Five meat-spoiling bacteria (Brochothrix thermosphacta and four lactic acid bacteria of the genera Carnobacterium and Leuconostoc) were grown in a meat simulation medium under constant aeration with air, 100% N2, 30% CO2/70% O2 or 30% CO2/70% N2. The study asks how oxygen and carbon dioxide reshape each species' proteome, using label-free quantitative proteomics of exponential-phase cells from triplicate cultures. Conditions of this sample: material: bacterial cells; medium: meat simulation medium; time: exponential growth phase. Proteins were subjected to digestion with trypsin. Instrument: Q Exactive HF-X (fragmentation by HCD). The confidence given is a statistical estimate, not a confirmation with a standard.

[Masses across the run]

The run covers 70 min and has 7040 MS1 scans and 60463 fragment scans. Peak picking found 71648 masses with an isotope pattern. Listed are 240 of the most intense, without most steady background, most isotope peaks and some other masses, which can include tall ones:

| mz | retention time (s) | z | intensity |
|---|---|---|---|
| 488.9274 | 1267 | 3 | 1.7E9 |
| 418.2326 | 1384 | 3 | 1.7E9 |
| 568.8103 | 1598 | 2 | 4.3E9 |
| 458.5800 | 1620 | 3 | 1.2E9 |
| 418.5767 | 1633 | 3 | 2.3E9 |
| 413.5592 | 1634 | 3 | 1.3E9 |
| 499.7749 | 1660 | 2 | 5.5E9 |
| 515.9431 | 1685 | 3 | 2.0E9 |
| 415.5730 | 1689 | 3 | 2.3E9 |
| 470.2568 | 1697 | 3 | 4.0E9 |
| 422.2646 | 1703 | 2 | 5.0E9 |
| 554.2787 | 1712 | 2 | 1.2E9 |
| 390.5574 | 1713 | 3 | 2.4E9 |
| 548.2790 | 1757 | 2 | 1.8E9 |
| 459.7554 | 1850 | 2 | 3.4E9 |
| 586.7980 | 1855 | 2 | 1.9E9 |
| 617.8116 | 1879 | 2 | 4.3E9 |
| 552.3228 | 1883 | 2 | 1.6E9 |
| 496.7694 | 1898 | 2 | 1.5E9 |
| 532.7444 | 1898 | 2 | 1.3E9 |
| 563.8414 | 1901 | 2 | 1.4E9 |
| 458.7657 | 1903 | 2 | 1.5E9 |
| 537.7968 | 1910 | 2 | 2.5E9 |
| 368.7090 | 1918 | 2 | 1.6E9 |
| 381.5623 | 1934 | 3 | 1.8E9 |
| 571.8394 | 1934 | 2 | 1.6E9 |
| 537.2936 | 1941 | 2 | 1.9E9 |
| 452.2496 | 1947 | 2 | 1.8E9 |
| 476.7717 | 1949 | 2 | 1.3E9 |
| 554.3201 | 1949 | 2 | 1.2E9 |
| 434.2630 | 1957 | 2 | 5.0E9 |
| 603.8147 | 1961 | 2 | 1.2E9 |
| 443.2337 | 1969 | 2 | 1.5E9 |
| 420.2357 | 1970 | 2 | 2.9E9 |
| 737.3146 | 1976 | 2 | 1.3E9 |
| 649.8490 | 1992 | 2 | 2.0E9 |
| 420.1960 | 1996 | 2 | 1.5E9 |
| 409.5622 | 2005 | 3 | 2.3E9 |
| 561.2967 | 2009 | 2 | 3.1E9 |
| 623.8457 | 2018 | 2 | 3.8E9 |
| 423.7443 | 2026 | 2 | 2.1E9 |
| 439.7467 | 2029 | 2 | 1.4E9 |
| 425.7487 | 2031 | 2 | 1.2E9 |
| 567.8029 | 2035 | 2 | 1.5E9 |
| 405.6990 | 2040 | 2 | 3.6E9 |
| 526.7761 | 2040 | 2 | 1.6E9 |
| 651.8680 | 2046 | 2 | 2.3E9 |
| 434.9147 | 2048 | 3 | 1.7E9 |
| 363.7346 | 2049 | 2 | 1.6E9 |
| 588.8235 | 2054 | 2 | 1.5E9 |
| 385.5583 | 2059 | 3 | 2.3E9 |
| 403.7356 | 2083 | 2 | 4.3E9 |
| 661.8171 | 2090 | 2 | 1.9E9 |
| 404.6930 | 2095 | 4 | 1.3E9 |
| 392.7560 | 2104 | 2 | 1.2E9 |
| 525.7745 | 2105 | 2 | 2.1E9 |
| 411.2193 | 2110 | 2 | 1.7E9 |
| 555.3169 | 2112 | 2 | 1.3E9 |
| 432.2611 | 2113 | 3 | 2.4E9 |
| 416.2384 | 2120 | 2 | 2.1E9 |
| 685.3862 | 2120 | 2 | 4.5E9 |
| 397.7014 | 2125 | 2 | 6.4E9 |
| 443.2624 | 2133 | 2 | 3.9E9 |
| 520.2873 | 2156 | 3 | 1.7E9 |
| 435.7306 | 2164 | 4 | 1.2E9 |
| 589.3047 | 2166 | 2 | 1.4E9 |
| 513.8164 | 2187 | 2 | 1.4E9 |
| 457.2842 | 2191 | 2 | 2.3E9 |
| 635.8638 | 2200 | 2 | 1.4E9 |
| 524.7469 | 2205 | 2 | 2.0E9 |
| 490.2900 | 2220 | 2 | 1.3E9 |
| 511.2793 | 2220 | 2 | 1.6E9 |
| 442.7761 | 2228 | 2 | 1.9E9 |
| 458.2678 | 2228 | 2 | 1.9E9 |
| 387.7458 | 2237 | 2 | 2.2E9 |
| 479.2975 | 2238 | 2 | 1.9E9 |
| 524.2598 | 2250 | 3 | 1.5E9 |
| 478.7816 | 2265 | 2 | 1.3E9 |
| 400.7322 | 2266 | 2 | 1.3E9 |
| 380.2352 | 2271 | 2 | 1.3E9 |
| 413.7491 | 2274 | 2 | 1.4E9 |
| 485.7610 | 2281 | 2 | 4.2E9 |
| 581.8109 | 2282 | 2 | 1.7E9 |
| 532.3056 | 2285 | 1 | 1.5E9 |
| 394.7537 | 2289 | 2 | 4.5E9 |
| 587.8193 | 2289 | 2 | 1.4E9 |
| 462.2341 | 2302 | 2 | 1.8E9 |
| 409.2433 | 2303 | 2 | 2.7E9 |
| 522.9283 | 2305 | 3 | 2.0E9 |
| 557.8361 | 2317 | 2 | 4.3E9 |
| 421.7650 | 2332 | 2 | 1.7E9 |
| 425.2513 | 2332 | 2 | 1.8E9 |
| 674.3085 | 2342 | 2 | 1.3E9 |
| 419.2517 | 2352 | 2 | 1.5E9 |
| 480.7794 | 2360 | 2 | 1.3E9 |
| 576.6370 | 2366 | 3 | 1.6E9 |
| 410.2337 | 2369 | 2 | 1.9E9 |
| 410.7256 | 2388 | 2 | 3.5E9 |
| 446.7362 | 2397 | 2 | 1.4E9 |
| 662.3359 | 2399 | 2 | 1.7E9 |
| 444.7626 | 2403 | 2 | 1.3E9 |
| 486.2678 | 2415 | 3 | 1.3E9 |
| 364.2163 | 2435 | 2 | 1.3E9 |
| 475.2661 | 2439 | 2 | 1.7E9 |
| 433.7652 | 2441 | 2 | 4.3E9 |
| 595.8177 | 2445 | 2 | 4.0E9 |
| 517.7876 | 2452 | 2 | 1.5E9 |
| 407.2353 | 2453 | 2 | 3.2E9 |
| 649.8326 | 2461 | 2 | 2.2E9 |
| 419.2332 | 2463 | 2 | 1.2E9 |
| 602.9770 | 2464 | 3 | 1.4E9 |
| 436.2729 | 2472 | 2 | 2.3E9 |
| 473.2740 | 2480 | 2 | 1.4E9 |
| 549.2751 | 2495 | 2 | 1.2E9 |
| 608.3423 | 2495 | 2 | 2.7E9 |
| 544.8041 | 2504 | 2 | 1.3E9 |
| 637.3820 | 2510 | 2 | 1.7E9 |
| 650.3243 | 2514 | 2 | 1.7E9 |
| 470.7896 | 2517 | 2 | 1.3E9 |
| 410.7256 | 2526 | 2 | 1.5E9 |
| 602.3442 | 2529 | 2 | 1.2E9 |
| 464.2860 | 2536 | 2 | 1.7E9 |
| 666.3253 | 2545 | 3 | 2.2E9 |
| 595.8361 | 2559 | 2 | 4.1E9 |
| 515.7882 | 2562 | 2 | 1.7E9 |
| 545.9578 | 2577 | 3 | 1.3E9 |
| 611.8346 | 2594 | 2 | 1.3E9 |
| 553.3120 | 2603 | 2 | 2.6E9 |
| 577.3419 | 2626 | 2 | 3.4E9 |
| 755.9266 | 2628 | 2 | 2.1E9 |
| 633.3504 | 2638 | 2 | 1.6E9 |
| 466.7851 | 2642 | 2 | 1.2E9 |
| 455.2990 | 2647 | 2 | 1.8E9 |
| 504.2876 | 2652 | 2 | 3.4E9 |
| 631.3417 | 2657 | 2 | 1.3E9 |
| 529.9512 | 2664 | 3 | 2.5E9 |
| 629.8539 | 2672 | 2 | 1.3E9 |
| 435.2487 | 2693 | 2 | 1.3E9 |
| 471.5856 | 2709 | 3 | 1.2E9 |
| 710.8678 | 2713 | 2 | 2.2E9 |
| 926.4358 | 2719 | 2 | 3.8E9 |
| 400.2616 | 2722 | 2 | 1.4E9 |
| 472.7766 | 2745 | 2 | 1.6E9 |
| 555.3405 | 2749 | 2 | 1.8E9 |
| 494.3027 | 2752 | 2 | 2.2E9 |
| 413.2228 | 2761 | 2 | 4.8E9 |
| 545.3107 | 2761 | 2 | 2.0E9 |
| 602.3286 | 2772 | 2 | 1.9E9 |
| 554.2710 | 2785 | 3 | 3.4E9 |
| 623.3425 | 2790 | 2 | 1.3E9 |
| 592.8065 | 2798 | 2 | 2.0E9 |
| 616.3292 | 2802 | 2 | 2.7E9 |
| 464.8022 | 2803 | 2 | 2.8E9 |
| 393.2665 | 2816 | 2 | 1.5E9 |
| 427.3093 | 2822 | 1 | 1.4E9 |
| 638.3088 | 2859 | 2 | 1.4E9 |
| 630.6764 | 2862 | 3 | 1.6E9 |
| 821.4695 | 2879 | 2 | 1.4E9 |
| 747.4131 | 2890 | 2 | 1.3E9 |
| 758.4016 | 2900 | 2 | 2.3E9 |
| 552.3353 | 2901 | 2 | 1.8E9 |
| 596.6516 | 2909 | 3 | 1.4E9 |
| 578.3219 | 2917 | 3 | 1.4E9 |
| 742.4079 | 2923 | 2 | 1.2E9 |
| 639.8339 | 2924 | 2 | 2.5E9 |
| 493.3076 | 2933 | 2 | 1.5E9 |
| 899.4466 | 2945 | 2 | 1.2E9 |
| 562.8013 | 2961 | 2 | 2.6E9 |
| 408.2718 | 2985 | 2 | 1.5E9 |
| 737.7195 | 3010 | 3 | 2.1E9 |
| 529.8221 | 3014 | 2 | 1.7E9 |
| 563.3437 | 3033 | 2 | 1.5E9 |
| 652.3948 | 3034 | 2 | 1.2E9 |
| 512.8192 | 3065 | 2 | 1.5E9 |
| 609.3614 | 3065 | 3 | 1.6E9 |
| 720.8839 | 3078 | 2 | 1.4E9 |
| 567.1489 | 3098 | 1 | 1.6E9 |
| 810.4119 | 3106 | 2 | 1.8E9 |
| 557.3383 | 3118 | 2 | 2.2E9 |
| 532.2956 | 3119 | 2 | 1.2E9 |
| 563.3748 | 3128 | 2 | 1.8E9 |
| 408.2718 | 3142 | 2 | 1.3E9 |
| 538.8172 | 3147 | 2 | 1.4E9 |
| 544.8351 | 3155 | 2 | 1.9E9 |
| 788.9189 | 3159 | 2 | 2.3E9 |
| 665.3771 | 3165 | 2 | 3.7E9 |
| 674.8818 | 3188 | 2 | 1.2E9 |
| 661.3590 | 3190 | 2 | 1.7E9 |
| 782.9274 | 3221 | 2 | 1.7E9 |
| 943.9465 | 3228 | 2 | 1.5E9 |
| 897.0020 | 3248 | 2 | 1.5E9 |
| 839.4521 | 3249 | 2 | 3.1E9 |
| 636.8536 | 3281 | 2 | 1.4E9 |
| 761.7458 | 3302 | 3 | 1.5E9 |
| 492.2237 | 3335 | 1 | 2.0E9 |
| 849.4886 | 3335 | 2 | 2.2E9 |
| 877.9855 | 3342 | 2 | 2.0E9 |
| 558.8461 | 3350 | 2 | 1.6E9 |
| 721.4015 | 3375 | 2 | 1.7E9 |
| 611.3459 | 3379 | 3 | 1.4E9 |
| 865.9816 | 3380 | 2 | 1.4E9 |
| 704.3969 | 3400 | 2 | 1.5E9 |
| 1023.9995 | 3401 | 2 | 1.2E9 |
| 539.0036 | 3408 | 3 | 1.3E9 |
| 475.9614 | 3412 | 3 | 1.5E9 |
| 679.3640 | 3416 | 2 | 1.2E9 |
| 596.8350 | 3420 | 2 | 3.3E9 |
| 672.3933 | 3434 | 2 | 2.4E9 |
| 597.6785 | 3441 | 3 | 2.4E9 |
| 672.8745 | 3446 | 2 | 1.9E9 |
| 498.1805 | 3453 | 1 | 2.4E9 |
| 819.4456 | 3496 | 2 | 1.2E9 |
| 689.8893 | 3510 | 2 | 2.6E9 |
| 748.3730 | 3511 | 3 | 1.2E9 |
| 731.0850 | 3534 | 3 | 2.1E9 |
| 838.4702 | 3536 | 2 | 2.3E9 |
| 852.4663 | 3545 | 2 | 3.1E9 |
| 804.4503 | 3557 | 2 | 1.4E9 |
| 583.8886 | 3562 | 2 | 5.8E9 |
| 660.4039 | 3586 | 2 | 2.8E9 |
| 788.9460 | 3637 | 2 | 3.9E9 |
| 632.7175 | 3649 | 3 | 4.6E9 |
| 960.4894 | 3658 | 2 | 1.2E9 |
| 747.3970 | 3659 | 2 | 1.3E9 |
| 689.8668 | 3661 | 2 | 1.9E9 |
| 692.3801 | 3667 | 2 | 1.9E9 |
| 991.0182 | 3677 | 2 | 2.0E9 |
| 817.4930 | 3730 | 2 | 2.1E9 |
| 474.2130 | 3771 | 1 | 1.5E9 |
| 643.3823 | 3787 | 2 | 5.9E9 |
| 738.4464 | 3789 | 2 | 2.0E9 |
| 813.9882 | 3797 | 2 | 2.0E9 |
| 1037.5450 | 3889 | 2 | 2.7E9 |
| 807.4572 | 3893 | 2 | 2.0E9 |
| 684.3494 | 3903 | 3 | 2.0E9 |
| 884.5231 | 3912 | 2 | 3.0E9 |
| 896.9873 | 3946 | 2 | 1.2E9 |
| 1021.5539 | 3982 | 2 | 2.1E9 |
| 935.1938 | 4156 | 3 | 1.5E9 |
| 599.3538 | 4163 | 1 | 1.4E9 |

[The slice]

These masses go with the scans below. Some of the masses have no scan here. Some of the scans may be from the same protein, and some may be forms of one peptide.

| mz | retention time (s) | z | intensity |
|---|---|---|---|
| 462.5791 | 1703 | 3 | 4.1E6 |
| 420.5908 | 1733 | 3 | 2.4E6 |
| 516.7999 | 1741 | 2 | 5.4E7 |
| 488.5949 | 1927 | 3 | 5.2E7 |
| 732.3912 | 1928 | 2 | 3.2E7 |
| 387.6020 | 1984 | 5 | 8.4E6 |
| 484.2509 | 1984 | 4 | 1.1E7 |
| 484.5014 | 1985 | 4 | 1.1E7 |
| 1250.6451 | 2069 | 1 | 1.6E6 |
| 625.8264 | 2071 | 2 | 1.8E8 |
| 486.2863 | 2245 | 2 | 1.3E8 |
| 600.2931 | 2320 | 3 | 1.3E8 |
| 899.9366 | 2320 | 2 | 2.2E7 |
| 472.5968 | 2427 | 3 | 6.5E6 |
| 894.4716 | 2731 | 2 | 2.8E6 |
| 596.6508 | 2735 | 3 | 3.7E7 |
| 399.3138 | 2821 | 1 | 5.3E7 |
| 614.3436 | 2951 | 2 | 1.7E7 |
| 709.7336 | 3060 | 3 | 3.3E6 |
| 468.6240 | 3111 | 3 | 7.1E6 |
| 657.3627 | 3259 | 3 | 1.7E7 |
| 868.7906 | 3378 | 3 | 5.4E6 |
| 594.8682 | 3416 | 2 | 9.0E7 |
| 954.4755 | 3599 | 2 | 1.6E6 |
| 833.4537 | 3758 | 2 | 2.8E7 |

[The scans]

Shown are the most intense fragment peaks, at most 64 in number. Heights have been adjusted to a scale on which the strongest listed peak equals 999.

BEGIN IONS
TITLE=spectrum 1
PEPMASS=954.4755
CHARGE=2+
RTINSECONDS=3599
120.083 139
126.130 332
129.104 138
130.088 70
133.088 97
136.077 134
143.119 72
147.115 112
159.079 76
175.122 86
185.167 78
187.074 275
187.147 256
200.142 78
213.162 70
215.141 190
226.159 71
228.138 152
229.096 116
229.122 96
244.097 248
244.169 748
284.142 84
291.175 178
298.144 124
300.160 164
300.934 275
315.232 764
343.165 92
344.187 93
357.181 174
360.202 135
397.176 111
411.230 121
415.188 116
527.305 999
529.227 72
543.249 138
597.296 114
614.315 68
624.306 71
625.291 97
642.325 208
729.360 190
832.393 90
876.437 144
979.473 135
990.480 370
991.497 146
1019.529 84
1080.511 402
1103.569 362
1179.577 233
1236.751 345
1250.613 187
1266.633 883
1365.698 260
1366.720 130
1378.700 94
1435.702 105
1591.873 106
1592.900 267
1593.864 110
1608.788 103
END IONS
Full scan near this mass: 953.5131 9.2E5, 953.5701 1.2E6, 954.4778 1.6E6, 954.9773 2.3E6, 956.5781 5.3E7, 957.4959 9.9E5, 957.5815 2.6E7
Sequence: GEIDQVYLNFSDPWPK
Posterior probability: 99%
Protein: tRNA (guanine-N(7)-)-methyltransferase (trmB, A0A1D2L712)
Fragment ions: 120.083 = immonium F, 129.104 = y1-H2O, 130.088 = y1-NH3, 136.077 = immonium Y, 147.115 = y1, 159.079 = a2, 187.074 = b2, 200.142 = int. QV-CO, 226.159 = y2-H2O, 228.138 = int. QV, 229.122 = int. ID, 244.097 = int. DQ, 244.169 = y2, 284.142 = int. PW, 300.160 = b3, 343.165 = int. DQV, 357.181 = int. IDQ, 397.176 = b4-H2O, 415.188 = b4, 527.305 = y4, 543.249 = b5, 624.306 = b6-H2O, 625.291 = b6-NH3, 729.360 = y6, 876.437 = y7, 990.480 = y8, 1103.569 = y9, 1179.577 = b10, 1266.633 = y10, 1365.698 = y11, 1608.788 = y13

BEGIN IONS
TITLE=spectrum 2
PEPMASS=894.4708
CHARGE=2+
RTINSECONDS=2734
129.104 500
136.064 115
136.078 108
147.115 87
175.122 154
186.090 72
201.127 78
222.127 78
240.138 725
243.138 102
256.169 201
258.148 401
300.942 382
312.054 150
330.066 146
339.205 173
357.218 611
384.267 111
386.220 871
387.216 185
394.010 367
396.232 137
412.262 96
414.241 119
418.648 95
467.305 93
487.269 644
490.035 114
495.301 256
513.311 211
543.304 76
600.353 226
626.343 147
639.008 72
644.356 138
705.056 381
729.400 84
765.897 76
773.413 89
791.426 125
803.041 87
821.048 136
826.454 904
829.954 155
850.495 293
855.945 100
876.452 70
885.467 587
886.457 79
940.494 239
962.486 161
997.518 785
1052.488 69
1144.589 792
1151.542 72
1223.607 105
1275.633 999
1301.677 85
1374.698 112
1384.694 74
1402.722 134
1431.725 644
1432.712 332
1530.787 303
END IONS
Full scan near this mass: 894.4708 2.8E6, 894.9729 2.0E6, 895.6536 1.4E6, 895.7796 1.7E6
Sequence: EKVGVMFGNPEITPGGR
Posterior probability: 99%
Protein: Protein RecA (recA, A0A1D2LR48)
Fragment ions: 175.122 = y1, 240.138 = b2-H2O, 243.138 = int. EI, 256.169 = int. VGV, 258.148 = b2, 339.205 = b3-H2O, 357.218 = b3, 384.267 = int. KVGV, 386.220 = y4, 396.232 = b4-H2O, 414.241 = b4, 487.269 = y5, 495.301 = b5-H2O, 513.311 = b5, 600.353 = y6, 626.343 = b6-H2O, 644.356 = b6, 729.400 = y7, 765.897 = y15^2, 773.413 = b7-H2O, 791.426 = b7, 826.454 = y8, 829.954 = y16^2, 885.467 = prec-H2O^2, 940.494 = y9, 962.486 = b9, 997.518 = y10, 1144.589 = y11, 1275.633 = y12, 1301.677 = b12, 1374.698 = y13, 1402.722 = b13, 1431.725 = y14, 1530.787 = y15

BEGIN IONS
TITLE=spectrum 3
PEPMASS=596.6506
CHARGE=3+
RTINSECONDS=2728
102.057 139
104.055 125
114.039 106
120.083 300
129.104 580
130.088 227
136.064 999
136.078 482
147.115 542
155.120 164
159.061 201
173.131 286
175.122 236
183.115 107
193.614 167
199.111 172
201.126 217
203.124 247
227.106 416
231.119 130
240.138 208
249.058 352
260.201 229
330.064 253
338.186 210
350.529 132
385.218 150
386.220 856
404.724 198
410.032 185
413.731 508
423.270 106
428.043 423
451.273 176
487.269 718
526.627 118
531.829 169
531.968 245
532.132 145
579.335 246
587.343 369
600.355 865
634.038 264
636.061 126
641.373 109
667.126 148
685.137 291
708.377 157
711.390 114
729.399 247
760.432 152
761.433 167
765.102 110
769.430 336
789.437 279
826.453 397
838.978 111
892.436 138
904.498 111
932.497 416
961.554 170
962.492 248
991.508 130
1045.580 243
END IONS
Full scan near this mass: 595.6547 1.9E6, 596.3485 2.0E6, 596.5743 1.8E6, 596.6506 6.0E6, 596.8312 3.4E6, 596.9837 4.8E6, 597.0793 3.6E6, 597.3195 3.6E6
The same neutral mass as scan 2, at another charge and at about the same time. Shared peaks include scan 2's b9, y1, y4, y5, y6, y7 and y8.
Sequence: EKVGVMFGNPEITPGGR
Posterior probability: 90%
Protein: Protein RecA (recA, A0A1D2LR48)
Fragment ions: 102.057 = a1, 104.055 = immonium M, 120.083 = immonium F, 175.122 = y1, 193.614 = y4^2, 199.111 = b4-NH3^2, 240.138 = b2-H2O, 386.220 = y4, 404.724 = y8-H2O^2, 413.731 = y8^2, 487.269 = y5, 600.355 = y6, 711.390 = y7-H2O, 729.399 = y7, 826.453 = y8, 962.492 = b9

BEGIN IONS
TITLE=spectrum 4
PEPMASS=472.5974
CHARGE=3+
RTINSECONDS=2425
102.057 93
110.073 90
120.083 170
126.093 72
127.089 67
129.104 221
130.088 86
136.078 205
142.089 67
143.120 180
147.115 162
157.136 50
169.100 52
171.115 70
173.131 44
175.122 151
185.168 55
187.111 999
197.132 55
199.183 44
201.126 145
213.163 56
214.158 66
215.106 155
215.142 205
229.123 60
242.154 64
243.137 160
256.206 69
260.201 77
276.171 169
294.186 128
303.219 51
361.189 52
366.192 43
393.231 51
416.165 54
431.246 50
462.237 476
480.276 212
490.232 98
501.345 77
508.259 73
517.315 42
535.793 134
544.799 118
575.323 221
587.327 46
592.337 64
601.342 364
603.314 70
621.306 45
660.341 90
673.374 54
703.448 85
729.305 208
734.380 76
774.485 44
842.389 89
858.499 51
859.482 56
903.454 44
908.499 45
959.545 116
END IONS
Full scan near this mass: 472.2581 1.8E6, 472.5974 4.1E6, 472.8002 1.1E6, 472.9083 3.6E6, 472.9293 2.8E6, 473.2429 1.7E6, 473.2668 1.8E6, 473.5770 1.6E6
Sequence: DVLETGKEIHFK
Posterior probability: 99%
Protein: tRNA (guanine-N(7)-)-methyltransferase (trmB, A0A1D2L712)
Fragment ions: 102.057 = immonium E, 110.073 = immonium H, 120.083 = immonium F, 129.104 = y1-H2O, 130.088 = y1-NH3, 147.115 = y1, 187.111 = a2, 215.106 = b2, 294.186 = y2, 431.246 = y3, 480.276 = y8^2, 535.793 = y9-H2O^2, 544.799 = y9^2, 592.337 = y10-H2O^2, 601.342 = y10^2, 673.374 = y5, 858.499 = y7, 959.545 = y8
Probable co-eluting peptide: NNHSFEIIGETR, charge 3, m/z 472.91; its peaks: 175.122 = y1, 276.171 = y2, 462.237 = y4, 575.323 = y5, 729.305 = b6, 842.389 = b7

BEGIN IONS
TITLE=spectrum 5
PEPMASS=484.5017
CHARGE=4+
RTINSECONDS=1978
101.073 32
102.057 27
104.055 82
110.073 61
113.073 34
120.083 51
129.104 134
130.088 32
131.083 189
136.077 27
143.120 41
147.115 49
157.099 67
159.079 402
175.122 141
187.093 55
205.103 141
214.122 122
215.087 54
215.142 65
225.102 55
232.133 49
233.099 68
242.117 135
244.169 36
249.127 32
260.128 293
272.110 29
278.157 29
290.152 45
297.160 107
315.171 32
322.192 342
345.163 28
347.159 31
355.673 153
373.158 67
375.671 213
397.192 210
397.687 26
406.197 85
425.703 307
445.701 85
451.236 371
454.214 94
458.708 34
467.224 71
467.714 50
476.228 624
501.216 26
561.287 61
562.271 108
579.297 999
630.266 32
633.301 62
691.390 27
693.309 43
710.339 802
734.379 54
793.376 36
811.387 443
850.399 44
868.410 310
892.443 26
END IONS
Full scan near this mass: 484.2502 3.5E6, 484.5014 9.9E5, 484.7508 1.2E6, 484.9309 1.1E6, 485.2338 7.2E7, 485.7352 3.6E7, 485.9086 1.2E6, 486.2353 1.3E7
Sequence: LESHPEHVIMKPEEMK isolated at M+1
Posterior probability: 70%
Protein: tRNA (guanine-N(7)-)-methyltransferase (trmB, A0A1D2L712), if the peptide is right
Fragment ions: 102.057 = immonium E, 104.055 = immonium M, 110.073 = immonium H, 129.104 = y1-H2O, 130.088 = y1-NH3, 147.115 = y1, 215.142 = a2, 278.157 = y2, 347.159 = b6^2, 467.224 = b4, 633.301 = y5, 734.379 = y12^2, 892.443 = y7

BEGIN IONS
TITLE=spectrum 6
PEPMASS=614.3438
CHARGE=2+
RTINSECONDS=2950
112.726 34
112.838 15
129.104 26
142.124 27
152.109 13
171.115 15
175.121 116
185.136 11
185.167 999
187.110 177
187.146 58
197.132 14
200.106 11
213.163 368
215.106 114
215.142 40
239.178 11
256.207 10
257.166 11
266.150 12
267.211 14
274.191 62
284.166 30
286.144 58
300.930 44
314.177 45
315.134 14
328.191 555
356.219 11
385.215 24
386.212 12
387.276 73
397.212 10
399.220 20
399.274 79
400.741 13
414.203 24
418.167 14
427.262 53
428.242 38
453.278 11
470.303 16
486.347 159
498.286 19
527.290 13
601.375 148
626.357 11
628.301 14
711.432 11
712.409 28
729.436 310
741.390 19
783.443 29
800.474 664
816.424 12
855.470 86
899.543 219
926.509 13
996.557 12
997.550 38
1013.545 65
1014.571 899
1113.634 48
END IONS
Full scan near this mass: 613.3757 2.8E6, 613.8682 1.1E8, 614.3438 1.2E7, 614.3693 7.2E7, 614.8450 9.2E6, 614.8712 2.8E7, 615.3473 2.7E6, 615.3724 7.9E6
Sequence: LTSAPFLTSYK
Posterior probability: 90%
Protein: tRNA (guanine-N(7)-)-methyltransferase (trmB, A0A1D2L712)
Fragment ions: 129.104 = y1-H2O, 187.146 = a2, 197.132 = b2-H2O, 215.142 = b2, 284.166 = b3-H2O, 397.212 = y3, 428.242 = y7^2, 712.409 = b7-H2O, 741.390 = y6-NH3, 855.470 = y7, 926.509 = y8, 1013.545 = y9
Probable co-eluting peptide: LVDVAQDVIVR, charge 2, m/z 613.87; its peaks: 175.121 = y1, 213.163 = b2, 274.191 = y2, 328.191 = b3, 387.276 = y3, 427.262 = b4, 486.347 = y4, 601.375 = y5, 626.357 = b6, 729.436 = y6, 800.474 = y7, 899.543 = y8, 1014.571 = y9, 1113.634 = y10

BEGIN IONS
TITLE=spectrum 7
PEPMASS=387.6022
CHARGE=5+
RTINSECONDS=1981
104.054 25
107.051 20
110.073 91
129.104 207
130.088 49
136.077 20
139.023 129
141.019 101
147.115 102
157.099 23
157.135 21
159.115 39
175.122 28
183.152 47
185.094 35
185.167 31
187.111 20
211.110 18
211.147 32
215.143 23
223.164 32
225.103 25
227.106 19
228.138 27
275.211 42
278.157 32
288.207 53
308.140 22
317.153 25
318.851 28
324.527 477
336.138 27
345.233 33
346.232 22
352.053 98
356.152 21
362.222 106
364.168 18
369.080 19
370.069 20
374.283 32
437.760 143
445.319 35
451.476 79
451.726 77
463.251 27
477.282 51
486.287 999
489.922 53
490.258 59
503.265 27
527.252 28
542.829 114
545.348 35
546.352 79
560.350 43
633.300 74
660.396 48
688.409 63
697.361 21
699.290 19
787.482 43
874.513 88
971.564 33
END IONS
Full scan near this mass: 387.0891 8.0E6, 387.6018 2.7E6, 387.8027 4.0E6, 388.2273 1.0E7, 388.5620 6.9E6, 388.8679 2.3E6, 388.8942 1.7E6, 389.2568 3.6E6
Sequence: LESHPEHVIMKPEEMK
Posterior probability: 90%
Protein: tRNA (guanine-N(7)-)-methyltransferase (trmB, A0A1D2L712)
Fragment ions: 104.054 = immonium M, 110.073 = immonium H, 129.104 = y1-H2O, 130.088 = y1-NH3, 147.115 = y1, 215.143 = a2, 278.157 = y2, 317.153 = y5^2, 489.922 = y12^3, 490.258 = y12^3+i, 503.265 = y8^2, 633.300 = y5

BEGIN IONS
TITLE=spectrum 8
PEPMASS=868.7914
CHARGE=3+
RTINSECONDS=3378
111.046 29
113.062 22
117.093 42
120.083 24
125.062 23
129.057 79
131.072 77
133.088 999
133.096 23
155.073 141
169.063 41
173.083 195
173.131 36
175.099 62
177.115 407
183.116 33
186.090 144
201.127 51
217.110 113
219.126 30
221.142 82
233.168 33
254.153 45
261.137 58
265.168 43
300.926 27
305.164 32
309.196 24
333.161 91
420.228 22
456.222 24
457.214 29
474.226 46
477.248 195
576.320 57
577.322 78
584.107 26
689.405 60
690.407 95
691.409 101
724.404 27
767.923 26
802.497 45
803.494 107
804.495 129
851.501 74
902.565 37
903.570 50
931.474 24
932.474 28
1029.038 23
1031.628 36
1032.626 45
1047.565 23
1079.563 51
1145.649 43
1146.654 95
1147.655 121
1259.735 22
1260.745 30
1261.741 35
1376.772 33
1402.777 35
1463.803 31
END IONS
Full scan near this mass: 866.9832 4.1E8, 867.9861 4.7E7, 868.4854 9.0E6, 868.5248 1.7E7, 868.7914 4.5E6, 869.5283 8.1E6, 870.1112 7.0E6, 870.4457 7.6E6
Sequence: GQFITGM[Oxidation]AELHPDINYLGIEIQK isolated at M+1
Posterior probability: 55%
Protein: tRNA (guanine-N(7)-)-methyltransferase (trmB, A0A1D2L712), if the peptide is right
Fragment ions: 120.083 = immonium F, 169.063 = b2-NH3, 186.090 = b2, 305.164 = a3, 333.161 = b3, 1029.038 = y18^2, 1047.565 = y19-CH4SO^2, 1079.563 = y19^2, 1402.777 = y12

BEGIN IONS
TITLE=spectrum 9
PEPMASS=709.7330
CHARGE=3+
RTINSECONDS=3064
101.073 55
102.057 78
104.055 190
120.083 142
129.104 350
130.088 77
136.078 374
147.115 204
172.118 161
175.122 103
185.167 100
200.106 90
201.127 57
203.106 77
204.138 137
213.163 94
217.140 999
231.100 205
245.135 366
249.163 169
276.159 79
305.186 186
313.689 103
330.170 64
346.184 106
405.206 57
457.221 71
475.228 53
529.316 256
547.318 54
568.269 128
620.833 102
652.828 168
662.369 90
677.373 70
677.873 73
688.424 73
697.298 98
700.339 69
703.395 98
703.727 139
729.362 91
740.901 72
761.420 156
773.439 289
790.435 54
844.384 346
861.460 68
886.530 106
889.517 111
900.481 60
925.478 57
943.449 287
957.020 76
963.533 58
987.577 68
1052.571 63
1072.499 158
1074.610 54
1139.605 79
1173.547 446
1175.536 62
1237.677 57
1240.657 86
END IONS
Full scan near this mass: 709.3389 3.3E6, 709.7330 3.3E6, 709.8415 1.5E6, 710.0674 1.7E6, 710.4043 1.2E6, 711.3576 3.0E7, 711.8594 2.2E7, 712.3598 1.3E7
Sequence: RLTSAPFLTSYKDVLETGK isolated at M+1
Posterior probability: 99%
Protein: tRNA (guanine-N(7)-)-methyltransferase (trmB, A0A1D2L712)
Fragment ions: 102.057 = immonium E, 120.083 = immonium F, 129.104 = y1-H2O, 130.088 = y1-NH3, 136.078 = immonium Y, 147.115 = y1, 204.138 = y2, 305.186 = y3, 313.689 = b6^2, 529.316 = b5, 547.318 = y5, 620.833 = y11^2, 677.373 = y12^2, 677.873 = y12^2+i, 703.395 = prec-H2O^3, 703.727 = prec-NH3^3, 740.901 = b13^2, 761.420 = y7, 773.439 = b7, 790.435 = b14^2, 886.530 = b8, 889.517 = y8, 987.577 = b9, 1052.571 = y9, 1074.610 = b10, 1139.605 = y10, 1237.677 = b11, 1240.657 = y11

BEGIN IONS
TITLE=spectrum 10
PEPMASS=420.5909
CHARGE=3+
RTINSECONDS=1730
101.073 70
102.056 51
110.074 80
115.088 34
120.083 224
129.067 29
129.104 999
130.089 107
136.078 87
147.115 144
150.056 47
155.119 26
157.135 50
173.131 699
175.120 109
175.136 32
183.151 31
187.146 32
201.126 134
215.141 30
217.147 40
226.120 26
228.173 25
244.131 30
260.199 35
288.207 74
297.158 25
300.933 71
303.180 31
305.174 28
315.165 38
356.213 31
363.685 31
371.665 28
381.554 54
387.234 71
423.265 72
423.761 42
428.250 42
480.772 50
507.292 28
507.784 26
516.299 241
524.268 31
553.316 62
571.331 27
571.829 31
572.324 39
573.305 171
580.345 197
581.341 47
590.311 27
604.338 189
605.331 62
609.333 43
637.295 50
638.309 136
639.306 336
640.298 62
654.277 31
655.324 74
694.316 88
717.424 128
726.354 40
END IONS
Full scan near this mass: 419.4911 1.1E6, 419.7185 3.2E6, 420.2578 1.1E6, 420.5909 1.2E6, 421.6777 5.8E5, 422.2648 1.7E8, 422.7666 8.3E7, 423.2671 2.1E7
Sequence: VKADKLSEQLK isolated at M+1
Posterior probability: 99%
Protein: UPF0237 protein BTBSAS_10169 (BTBSAS_10169, A0A1D2LM79)
Fragment ions: 101.073 = immonium Q, 102.056 = immonium E, 129.104 = y1-H2O, 130.089 = y1-NH3, 147.115 = y1, 228.173 = b2, 260.199 = y2, 387.234 = y10^3, 423.265 = y7^2, 480.772 = y8^2, 507.292 = y9-H2O^2, 507.784 = y9-NH3^2, 516.299 = y9^2, 571.331 = y10-H2O^2, 571.829 = y10-NH3^2, 580.345 = y10^2, 604.338 = y5, 717.424 = y6

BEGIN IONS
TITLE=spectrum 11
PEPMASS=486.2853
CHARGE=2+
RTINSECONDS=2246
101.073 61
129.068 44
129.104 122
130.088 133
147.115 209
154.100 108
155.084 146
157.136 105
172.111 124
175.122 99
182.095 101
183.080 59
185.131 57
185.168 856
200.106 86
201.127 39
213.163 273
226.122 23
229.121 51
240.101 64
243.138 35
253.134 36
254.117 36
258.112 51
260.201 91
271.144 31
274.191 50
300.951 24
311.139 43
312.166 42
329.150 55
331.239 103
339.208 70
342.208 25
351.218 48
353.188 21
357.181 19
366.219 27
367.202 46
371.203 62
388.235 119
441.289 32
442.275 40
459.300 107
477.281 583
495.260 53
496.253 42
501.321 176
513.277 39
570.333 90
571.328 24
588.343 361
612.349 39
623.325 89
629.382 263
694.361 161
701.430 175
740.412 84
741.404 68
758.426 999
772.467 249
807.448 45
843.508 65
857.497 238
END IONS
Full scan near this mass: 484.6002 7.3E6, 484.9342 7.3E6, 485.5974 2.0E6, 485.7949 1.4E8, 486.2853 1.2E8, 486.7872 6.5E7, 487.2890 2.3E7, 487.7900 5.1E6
Sequence: QAALEQALK
Posterior probability: 99%
Protein: Protein RecA (recA, A0A1D2LR48)
Fragment ions: 101.073 = a1, 129.104 = y1-H2O, 130.088 = y1-NH3, 147.115 = y1, 157.136 = int. AL-CO, 172.111 = a2, 182.095 = b2-H2O, 183.080 = b2-NH3, 185.131 = int. AL, 200.106 = b2, 240.101 = int. EQ-H2O, 243.138 = int. LE, 253.134 = b3-H2O, 254.117 = b3-NH3, 258.112 = int. EQ, 260.201 = y2, 271.144 = b3, 311.139 = int. EQA-H2O, 329.150 = int. EQA, 331.239 = y3, 351.218 = y6^2, 366.219 = b4-H2O, 367.202 = b4-NH3, 441.289 = y4-H2O, 442.275 = y4-NH3, 459.300 = y4, 477.281 = prec-H2O^2, 495.260 = b5-H2O, 496.253 = b5-NH3, 513.277 = b5, 570.333 = y5-H2O, 588.343 = y5, 623.325 = b6-H2O, 694.361 = b7-H2O, 701.430 = y6, 772.467 = y7, 807.448 = b8-H2O, 843.508 = y8
Probable co-eluting peptide: IVEQLNVR, charge 2, m/z 485.79; its peaks: 175.122 = y1, 213.163 = b2, 274.191 = y2, 342.208 = b3, 388.235 = y3, 501.321 = y4, 629.382 = y5, 758.426 = y6, 857.497 = y7

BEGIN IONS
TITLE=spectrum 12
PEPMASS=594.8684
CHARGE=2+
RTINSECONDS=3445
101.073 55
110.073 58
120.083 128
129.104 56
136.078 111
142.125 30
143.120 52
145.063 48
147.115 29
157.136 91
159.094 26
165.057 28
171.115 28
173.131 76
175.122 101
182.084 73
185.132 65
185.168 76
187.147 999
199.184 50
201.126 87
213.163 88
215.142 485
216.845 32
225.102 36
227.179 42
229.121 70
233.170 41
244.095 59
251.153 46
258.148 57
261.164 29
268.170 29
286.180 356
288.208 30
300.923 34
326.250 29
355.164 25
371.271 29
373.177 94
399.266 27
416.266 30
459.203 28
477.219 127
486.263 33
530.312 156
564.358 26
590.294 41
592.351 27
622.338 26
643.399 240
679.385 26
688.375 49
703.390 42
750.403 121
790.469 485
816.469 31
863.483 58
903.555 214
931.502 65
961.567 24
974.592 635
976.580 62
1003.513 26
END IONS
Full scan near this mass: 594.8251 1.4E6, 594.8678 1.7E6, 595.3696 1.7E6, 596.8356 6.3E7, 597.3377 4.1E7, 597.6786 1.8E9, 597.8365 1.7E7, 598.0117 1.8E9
Sequence: TIALFINQIR
Posterior probability: 85%
Lower-ranked matches: TIAIFINQIR, 15%
Protein: Protein RecA (recA, A0A1D2LR48)
Fragment ions, assuming the first: 101.073 = immonium Q, 120.083 = immonium F, 157.136 = int. IA-CO, 175.122 = y1, 185.132 = int. IA, 187.147 = a2, 215.142 = b2, 233.170 = int. LF-CO, 261.164 = int. LF, 268.170 = b3-H2O, 286.180 = b3, 288.208 = y2, 371.271 = a4, 399.266 = b4, 416.266 = y3, 530.312 = y4, 643.399 = y5, 790.469 = y6, 903.555 = y7, 974.592 = y8

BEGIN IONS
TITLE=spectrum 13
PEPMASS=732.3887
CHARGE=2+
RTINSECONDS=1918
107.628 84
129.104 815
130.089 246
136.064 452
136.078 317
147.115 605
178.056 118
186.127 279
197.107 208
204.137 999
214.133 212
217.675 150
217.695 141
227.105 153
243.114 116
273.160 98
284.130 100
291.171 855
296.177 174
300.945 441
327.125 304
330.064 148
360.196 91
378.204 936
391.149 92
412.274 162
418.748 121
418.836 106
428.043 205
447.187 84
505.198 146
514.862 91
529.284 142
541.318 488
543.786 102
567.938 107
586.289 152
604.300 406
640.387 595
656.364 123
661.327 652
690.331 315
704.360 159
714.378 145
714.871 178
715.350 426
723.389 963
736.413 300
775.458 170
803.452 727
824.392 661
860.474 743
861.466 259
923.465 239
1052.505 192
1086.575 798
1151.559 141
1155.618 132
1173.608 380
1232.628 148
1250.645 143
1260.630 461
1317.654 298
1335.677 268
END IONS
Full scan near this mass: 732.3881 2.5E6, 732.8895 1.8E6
Sequence: GRVVEVYGPESSGK
Posterior probability: 99%
Protein: Protein RecA (recA, A0A1D2LR48)
Fragment ions: 129.104 = y1-H2O, 130.089 = y1-NH3, 136.078 = immonium Y, 147.115 = y1, 186.127 = y2-H2O, 197.107 = b2-NH3, 204.137 = y2, 214.133 = b2, 227.105 = int. PE, 273.160 = y3-H2O, 284.130 = int. GPE, 291.171 = y3, 296.177 = b3-NH3, 360.196 = y4-H2O, 378.204 = y4, 412.274 = b4, 541.318 = b5, 543.786 = b10^2, 586.289 = y6-H2O, 604.300 = y6, 640.387 = b6, 661.327 = y7, 723.389 = prec-H2O^2, 775.458 = a7, 803.452 = b7, 824.392 = y8, 860.474 = b8, 923.465 = y9, 1052.505 = y10, 1086.575 = b10, 1173.608 = b11, 1232.628 = y12-H2O, 1250.645 = y12, 1260.630 = b12, 1317.654 = b13

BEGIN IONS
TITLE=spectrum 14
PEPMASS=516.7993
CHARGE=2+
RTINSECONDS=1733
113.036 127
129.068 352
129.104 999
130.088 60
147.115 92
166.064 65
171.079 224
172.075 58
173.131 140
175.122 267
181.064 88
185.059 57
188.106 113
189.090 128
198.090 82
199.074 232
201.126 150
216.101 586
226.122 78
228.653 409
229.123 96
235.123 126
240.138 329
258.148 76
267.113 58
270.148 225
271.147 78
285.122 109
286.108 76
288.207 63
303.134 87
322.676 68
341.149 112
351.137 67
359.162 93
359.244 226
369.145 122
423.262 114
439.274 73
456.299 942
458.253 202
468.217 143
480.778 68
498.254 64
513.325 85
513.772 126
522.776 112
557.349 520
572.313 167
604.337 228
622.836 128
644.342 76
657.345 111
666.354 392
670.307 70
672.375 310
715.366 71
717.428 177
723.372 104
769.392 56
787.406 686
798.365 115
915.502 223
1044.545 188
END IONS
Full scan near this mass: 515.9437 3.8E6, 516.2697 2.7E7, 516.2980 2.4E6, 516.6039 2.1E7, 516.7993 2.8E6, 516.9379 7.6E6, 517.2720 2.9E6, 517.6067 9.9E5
Sequence: ADKLSEQLK isolated at M+1
Posterior probability: 90%
Protein: UPF0237 protein BTBSAS_10169 (BTBSAS_10169, A0A1D2LM79)
Fragment ions: 129.104 = y1-H2O, 130.088 = y1-NH3, 147.115 = y1, 258.148 = b5^2, 423.262 = y7^2, 480.778 = y8^2, 604.337 = y5, 717.428 = y6

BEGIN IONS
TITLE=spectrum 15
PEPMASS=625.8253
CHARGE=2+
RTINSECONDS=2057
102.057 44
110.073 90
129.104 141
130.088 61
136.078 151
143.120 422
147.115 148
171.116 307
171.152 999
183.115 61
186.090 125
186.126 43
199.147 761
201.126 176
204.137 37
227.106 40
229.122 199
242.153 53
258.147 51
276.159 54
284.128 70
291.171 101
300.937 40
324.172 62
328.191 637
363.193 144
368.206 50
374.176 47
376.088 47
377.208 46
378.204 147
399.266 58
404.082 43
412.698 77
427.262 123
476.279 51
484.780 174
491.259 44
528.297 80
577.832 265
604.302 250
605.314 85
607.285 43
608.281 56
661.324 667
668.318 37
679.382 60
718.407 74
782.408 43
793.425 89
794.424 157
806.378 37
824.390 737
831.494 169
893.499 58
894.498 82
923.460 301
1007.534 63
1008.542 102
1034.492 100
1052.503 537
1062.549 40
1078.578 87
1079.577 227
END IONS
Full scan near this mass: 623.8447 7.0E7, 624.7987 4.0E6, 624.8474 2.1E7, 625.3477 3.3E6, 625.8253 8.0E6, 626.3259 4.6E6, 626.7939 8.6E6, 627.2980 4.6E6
Against scan 13, this peptide measures about 213.13 Da lighter. Shared peaks include that scan's y2, y3, y4, y6, y7, y8, y9 and y10. Shifted by that mass: that scan's b4 to 199.147 (b2 here), b5 to 328.191 (b3 here), b6 to 427.262 (b4 here).
Sequence: VVEVYGPESSGK
Posterior probability: 99%
Protein: Protein RecA (recA, A0A1D2LR48)
Fragment ions: 102.057 = immonium E, 129.104 = y1-H2O, 130.088 = y1-NH3, 136.078 = immonium Y, 147.115 = y1, 171.152 = a2, 186.126 = y2-H2O, 199.147 = b2, 201.126 = int. VE-CO, 204.137 = y2, 227.106 = int. PE, 229.122 = int. VE, 284.128 = int. GPE, 291.171 = y3, 328.191 = b3, 378.204 = y4, 399.266 = a4, 412.698 = y8^2, 427.262 = b4, 491.259 = int. VEVY, 604.302 = y6, 661.324 = y7, 806.378 = y8-H2O, 824.390 = y8, 923.460 = y9, 1034.492 = y10-H2O, 1052.503 = y10

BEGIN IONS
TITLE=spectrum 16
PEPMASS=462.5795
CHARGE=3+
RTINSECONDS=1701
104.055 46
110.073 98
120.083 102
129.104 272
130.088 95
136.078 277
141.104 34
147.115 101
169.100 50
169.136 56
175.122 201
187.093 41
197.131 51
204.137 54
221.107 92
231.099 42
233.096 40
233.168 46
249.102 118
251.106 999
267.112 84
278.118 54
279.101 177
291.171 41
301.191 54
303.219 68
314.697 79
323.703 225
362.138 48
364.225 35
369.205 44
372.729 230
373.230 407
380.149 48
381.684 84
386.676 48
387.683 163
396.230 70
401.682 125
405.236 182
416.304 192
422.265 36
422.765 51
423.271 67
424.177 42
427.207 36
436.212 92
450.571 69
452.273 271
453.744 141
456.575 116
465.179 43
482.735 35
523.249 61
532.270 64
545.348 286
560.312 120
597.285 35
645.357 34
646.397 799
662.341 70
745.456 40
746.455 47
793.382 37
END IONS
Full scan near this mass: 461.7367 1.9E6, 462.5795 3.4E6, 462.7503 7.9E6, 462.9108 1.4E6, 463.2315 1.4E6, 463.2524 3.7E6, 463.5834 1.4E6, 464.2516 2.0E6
Sequence: EHTDTRLEISGK
Posterior probability: 99%
Protein: Protein RecA (recA, A0A1D2LR48)
Fragment ions: 110.073 = immonium H, 129.104 = y1-H2O, 130.088 = y1-NH3, 147.115 = y1, 204.137 = y2, 233.096 = b4-H2O^2, 249.102 = b2-H2O, 267.112 = b2, 291.171 = y3, 452.273 = y8^2, 456.575 = prec-H2O^3, 465.179 = b4-H2O, 482.735 = b8-H2O^2, 560.312 = y10^2
Probable co-eluting peptide: GGYLYHGR, charge 2, m/z 461.74; its peaks: 175.122 = y1, 278.118 = b3, 369.205 = y3, 532.270 = y4, 645.357 = y5

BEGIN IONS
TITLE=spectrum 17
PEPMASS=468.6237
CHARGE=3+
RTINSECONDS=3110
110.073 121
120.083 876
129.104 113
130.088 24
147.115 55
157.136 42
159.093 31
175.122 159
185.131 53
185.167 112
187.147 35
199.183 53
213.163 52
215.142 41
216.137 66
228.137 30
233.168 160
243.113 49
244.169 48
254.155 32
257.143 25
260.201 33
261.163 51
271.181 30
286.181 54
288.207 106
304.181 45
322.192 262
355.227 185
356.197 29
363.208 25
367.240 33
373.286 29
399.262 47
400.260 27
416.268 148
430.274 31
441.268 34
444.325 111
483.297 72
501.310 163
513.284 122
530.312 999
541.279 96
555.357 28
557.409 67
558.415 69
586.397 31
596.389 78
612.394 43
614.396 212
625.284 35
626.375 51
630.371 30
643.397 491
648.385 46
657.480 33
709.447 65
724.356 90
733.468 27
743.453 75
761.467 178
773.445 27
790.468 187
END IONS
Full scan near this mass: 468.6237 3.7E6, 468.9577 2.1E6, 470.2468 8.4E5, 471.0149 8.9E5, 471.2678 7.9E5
Compared with scan 12, this peptide measures about 215.13 Da heavier. The peaks in common include that scan's y1, y2, y3, y4, y5 and y6. Shifted by that mass: that scan's b2 to 430.274 (b4 here), b3 to 501.310 (b5 here), b4 to 614.396 (b6 here).
Sequence: SKTIALFINQIR
Posterior probability: 99%
Protein: Protein RecA (recA, A0A1D2LR48)
Fragment ions: 120.083 = immonium F, 157.136 = int. IA-CO, 175.122 = y1, 185.131 = int. IA, 187.147 = int. TI-CO, 215.142 = int. TI, 216.137 = b2, 228.137 = int. IN, 233.168 = int. LF-CO, 243.113 = int. NQ, 257.143 = y4-NH3^2, 261.163 = int. LF, 271.181 = y2-NH3, 286.181 = int. TIA, 288.207 = y2, 356.197 = int. INQ, 416.268 = y3, 430.274 = b4, 483.297 = b5-H2O, 501.310 = b5, 513.284 = y4-NH3, 530.312 = y4, 586.397 = a6, 596.389 = b6-H2O, 614.396 = b6, 626.375 = y5-NH3, 643.397 = y5, 733.468 = a7, 743.453 = b7-H2O, 761.467 = b7, 773.445 = y6-NH3, 790.468 = y6

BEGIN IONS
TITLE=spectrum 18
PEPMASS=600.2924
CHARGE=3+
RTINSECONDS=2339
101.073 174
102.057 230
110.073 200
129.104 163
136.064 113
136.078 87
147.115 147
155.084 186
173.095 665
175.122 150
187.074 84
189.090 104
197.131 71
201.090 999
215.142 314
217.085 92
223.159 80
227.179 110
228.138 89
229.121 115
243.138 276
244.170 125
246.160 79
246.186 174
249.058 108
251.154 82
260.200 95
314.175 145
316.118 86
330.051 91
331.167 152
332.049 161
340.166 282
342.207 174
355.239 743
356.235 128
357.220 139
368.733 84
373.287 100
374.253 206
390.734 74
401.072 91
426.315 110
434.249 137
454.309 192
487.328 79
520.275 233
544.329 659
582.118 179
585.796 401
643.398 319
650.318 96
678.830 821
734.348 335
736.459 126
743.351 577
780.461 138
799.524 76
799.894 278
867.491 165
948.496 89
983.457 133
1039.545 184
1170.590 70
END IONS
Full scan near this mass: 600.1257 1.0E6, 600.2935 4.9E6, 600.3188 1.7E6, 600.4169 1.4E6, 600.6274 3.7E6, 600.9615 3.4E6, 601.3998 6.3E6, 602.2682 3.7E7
Sequence: AEIEGEMGDSHVGLQAR
Posterior probability: 99%
Protein: Protein RecA (recA, A0A1D2LR48)
Fragment ions: 101.073 = immonium Q, 102.057 = immonium E, 110.073 = immonium H, 173.095 = a2, 175.122 = y1, 187.074 = int. EG, 201.090 = b2, 215.142 = int. EI-CO, 243.138 = int. EI, 246.160 = y2, 314.175 = b3, 316.118 = int. EGE, 390.734 = y7^2, 434.249 = y8^2, 520.275 = y10^2, 544.329 = y5, 585.796 = y11^2, 643.398 = y6, 650.318 = y12^2, 678.830 = y13^2, 734.348 = y14-H2O^2, 743.351 = y14^2, 780.461 = y7, 799.894 = y15^2, 867.491 = y8, 1039.545 = y10, 1170.590 = y11

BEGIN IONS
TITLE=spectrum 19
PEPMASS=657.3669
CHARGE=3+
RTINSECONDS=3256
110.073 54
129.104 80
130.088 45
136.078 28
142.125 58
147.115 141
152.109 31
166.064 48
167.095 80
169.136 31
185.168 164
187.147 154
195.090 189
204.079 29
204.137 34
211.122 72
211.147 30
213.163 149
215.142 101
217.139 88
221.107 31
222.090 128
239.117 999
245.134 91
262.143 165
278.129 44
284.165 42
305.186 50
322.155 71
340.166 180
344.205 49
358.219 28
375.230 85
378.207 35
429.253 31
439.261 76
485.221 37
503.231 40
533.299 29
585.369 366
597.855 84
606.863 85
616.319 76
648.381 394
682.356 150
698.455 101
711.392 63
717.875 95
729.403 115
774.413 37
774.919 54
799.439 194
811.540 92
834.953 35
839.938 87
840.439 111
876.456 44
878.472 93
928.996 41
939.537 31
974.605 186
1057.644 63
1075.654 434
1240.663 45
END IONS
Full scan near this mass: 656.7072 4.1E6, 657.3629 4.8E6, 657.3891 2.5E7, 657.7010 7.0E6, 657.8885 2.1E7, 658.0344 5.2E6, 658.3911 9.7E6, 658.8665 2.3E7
Sequence: LTSAPFLTSYKDVLETGK
Posterior probability: 90%
Protein: tRNA (guanine-N(7)-)-methyltransferase (trmB, A0A1D2L712)
Fragment ions: 129.104 = y1-H2O, 130.088 = y1-NH3, 136.078 = immonium Y, 147.115 = y1, 187.147 = a2, 204.137 = y2, 215.142 = b2, 284.165 = b3-H2O, 305.186 = y3, 799.439 = y14^2, 834.953 = y15^2, 878.472 = y16^2, 928.996 = y17^2, 1240.663 = y11
Probable co-eluting peptide: THTYLLPLLDK, charge 2, m/z 657.39; its peaks: 239.117 = b2, 262.143 = y2, 340.166 = b3, 375.230 = y3, 503.231 = b4, 585.369 = y5, 616.319 = b5, 698.455 = y6, 729.403 = b6, 811.540 = y7, 939.537 = b8, 974.605 = y8, 1075.654 = y9

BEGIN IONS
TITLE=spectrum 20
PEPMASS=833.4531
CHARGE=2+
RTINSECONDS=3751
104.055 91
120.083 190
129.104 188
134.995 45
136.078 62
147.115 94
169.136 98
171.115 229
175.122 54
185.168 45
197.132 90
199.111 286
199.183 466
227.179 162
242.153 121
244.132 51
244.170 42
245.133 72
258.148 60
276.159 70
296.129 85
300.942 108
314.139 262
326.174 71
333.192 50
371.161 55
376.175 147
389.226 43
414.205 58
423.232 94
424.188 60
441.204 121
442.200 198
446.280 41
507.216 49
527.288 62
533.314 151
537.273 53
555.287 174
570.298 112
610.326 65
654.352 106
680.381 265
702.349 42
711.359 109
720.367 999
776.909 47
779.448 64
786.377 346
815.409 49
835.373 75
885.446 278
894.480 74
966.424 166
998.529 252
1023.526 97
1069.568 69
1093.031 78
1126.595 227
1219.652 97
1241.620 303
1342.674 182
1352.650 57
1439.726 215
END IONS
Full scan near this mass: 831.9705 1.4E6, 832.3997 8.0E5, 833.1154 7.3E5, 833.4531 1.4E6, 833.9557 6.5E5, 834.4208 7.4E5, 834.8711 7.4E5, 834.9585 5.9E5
Sequence: LLPTDGALVSEFFEK
Posterior probability: 99%
Protein: tRNA (guanine-N(7)-)-methyltransferase (trmB, A0A1D2L712)
Fragment ions: 120.083 = immonium F, 129.104 = y1-H2O, 147.115 = y1, 171.115 = int. PT-CO, 199.111 = int. PT, 199.183 = a2, 227.179 = b2, 242.153 = int. GAL, 258.148 = y2-H2O, 276.159 = y2, 296.129 = int. PTD-H2O, 314.139 = int. PTD, 371.161 = int. PTDG, 423.232 = y3, 442.200 = int. PTDGA, 555.287 = y10-NH3^2, 570.298 = y4, 711.359 = y13-H2O^2, 720.367 = y13^2, 776.909 = y14^2, 786.377 = y6, 885.446 = y7, 998.529 = y8, 1069.568 = y9, 1126.595 = y10, 1241.620 = y11, 1342.674 = y12, 1439.726 = y13

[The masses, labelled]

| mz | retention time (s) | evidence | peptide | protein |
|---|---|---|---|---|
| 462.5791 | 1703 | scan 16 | EHTDTRLEISGK | recA |
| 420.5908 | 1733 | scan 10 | VKADKLSEQLK isolated at M+1 | UPF0237 protein BTBSAS_10169 (A0A1D2LM79) |
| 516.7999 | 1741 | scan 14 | ADKLSEQLK isolated at M+1 | UPF0237 protein BTBSAS_10169 (A0A1D2LM79) |
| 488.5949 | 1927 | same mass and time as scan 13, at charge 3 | GRVVEVYGPESSGK | recA |
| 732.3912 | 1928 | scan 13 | GRVVEVYGPESSGK | recA |
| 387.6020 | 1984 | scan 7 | LESHPEHVIMKPEEMK | trmB |
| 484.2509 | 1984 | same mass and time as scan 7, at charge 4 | LESHPEHVIMKPEEMK | trmB |
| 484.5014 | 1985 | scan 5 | LESHPEHVIMKPEEMK isolated at M+1 (uncertain) | trmB, if the peptide is right |
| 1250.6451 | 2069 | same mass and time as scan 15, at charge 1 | VVEVYGPESSGK | recA |
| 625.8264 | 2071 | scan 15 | VVEVYGPESSGK | recA |
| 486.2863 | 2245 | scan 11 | QAALEQALK | recA |
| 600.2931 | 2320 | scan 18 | AEIEGEMGDSHVGLQAR | recA |
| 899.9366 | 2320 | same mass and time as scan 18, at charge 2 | AEIEGEMGDSHVGLQAR | recA |
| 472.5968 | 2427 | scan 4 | DVLETGKEIHFK | trmB |
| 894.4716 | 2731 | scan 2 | EKVGVMFGNPEITPGGR | recA |
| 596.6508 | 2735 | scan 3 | EKVGVMFGNPEITPGGR | recA |
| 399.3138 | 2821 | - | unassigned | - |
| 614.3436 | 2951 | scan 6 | LTSAPFLTSYK | trmB |
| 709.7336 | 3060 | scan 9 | RLTSAPFLTSYKDVLETGK isolated at M+1 | trmB |
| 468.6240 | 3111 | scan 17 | SKTIALFINQIR | recA |
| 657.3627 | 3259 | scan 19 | LTSAPFLTSYKDVLETGK | trmB |
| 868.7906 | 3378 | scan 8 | GQFITGM[Oxidation]AELHPDINYLGIEIQK isolated at M+1 (uncertain) | trmB, if the peptide is right |
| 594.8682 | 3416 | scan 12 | TIALFINQIR | recA |
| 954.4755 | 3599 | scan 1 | GEIDQVYLNFSDPWPK | trmB |
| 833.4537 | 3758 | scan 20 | LLPTDGALVSEFFEK | trmB |

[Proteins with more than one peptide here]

- Scans 1, 4, 6, 7, 9, 19 and 20: 7 peptides of tRNA (guanine-N(7)-)-methyltransferase (trmB, A0A1D2L712). These scans cover residues 13-28, 92-122 and 129-152 of its 212 residues. Scans 5 and 8 may belong here too.
- Scans 2, 3, 11, 12, 13, 15, 16, 17 and 18: 8 peptides of Protein RecA (recA, A0A1D2LR48). These scans cover residues 5-13, 57-70, 151-167, 183-211 and 309-320 of its 350 residues.
- Scans 10 and 14: 2 peptides of UPF0237 protein BTBSAS_10169 (BTBSAS_10169, A0A1D2LM79). These scans cover residues 62-72 of its 89 residues.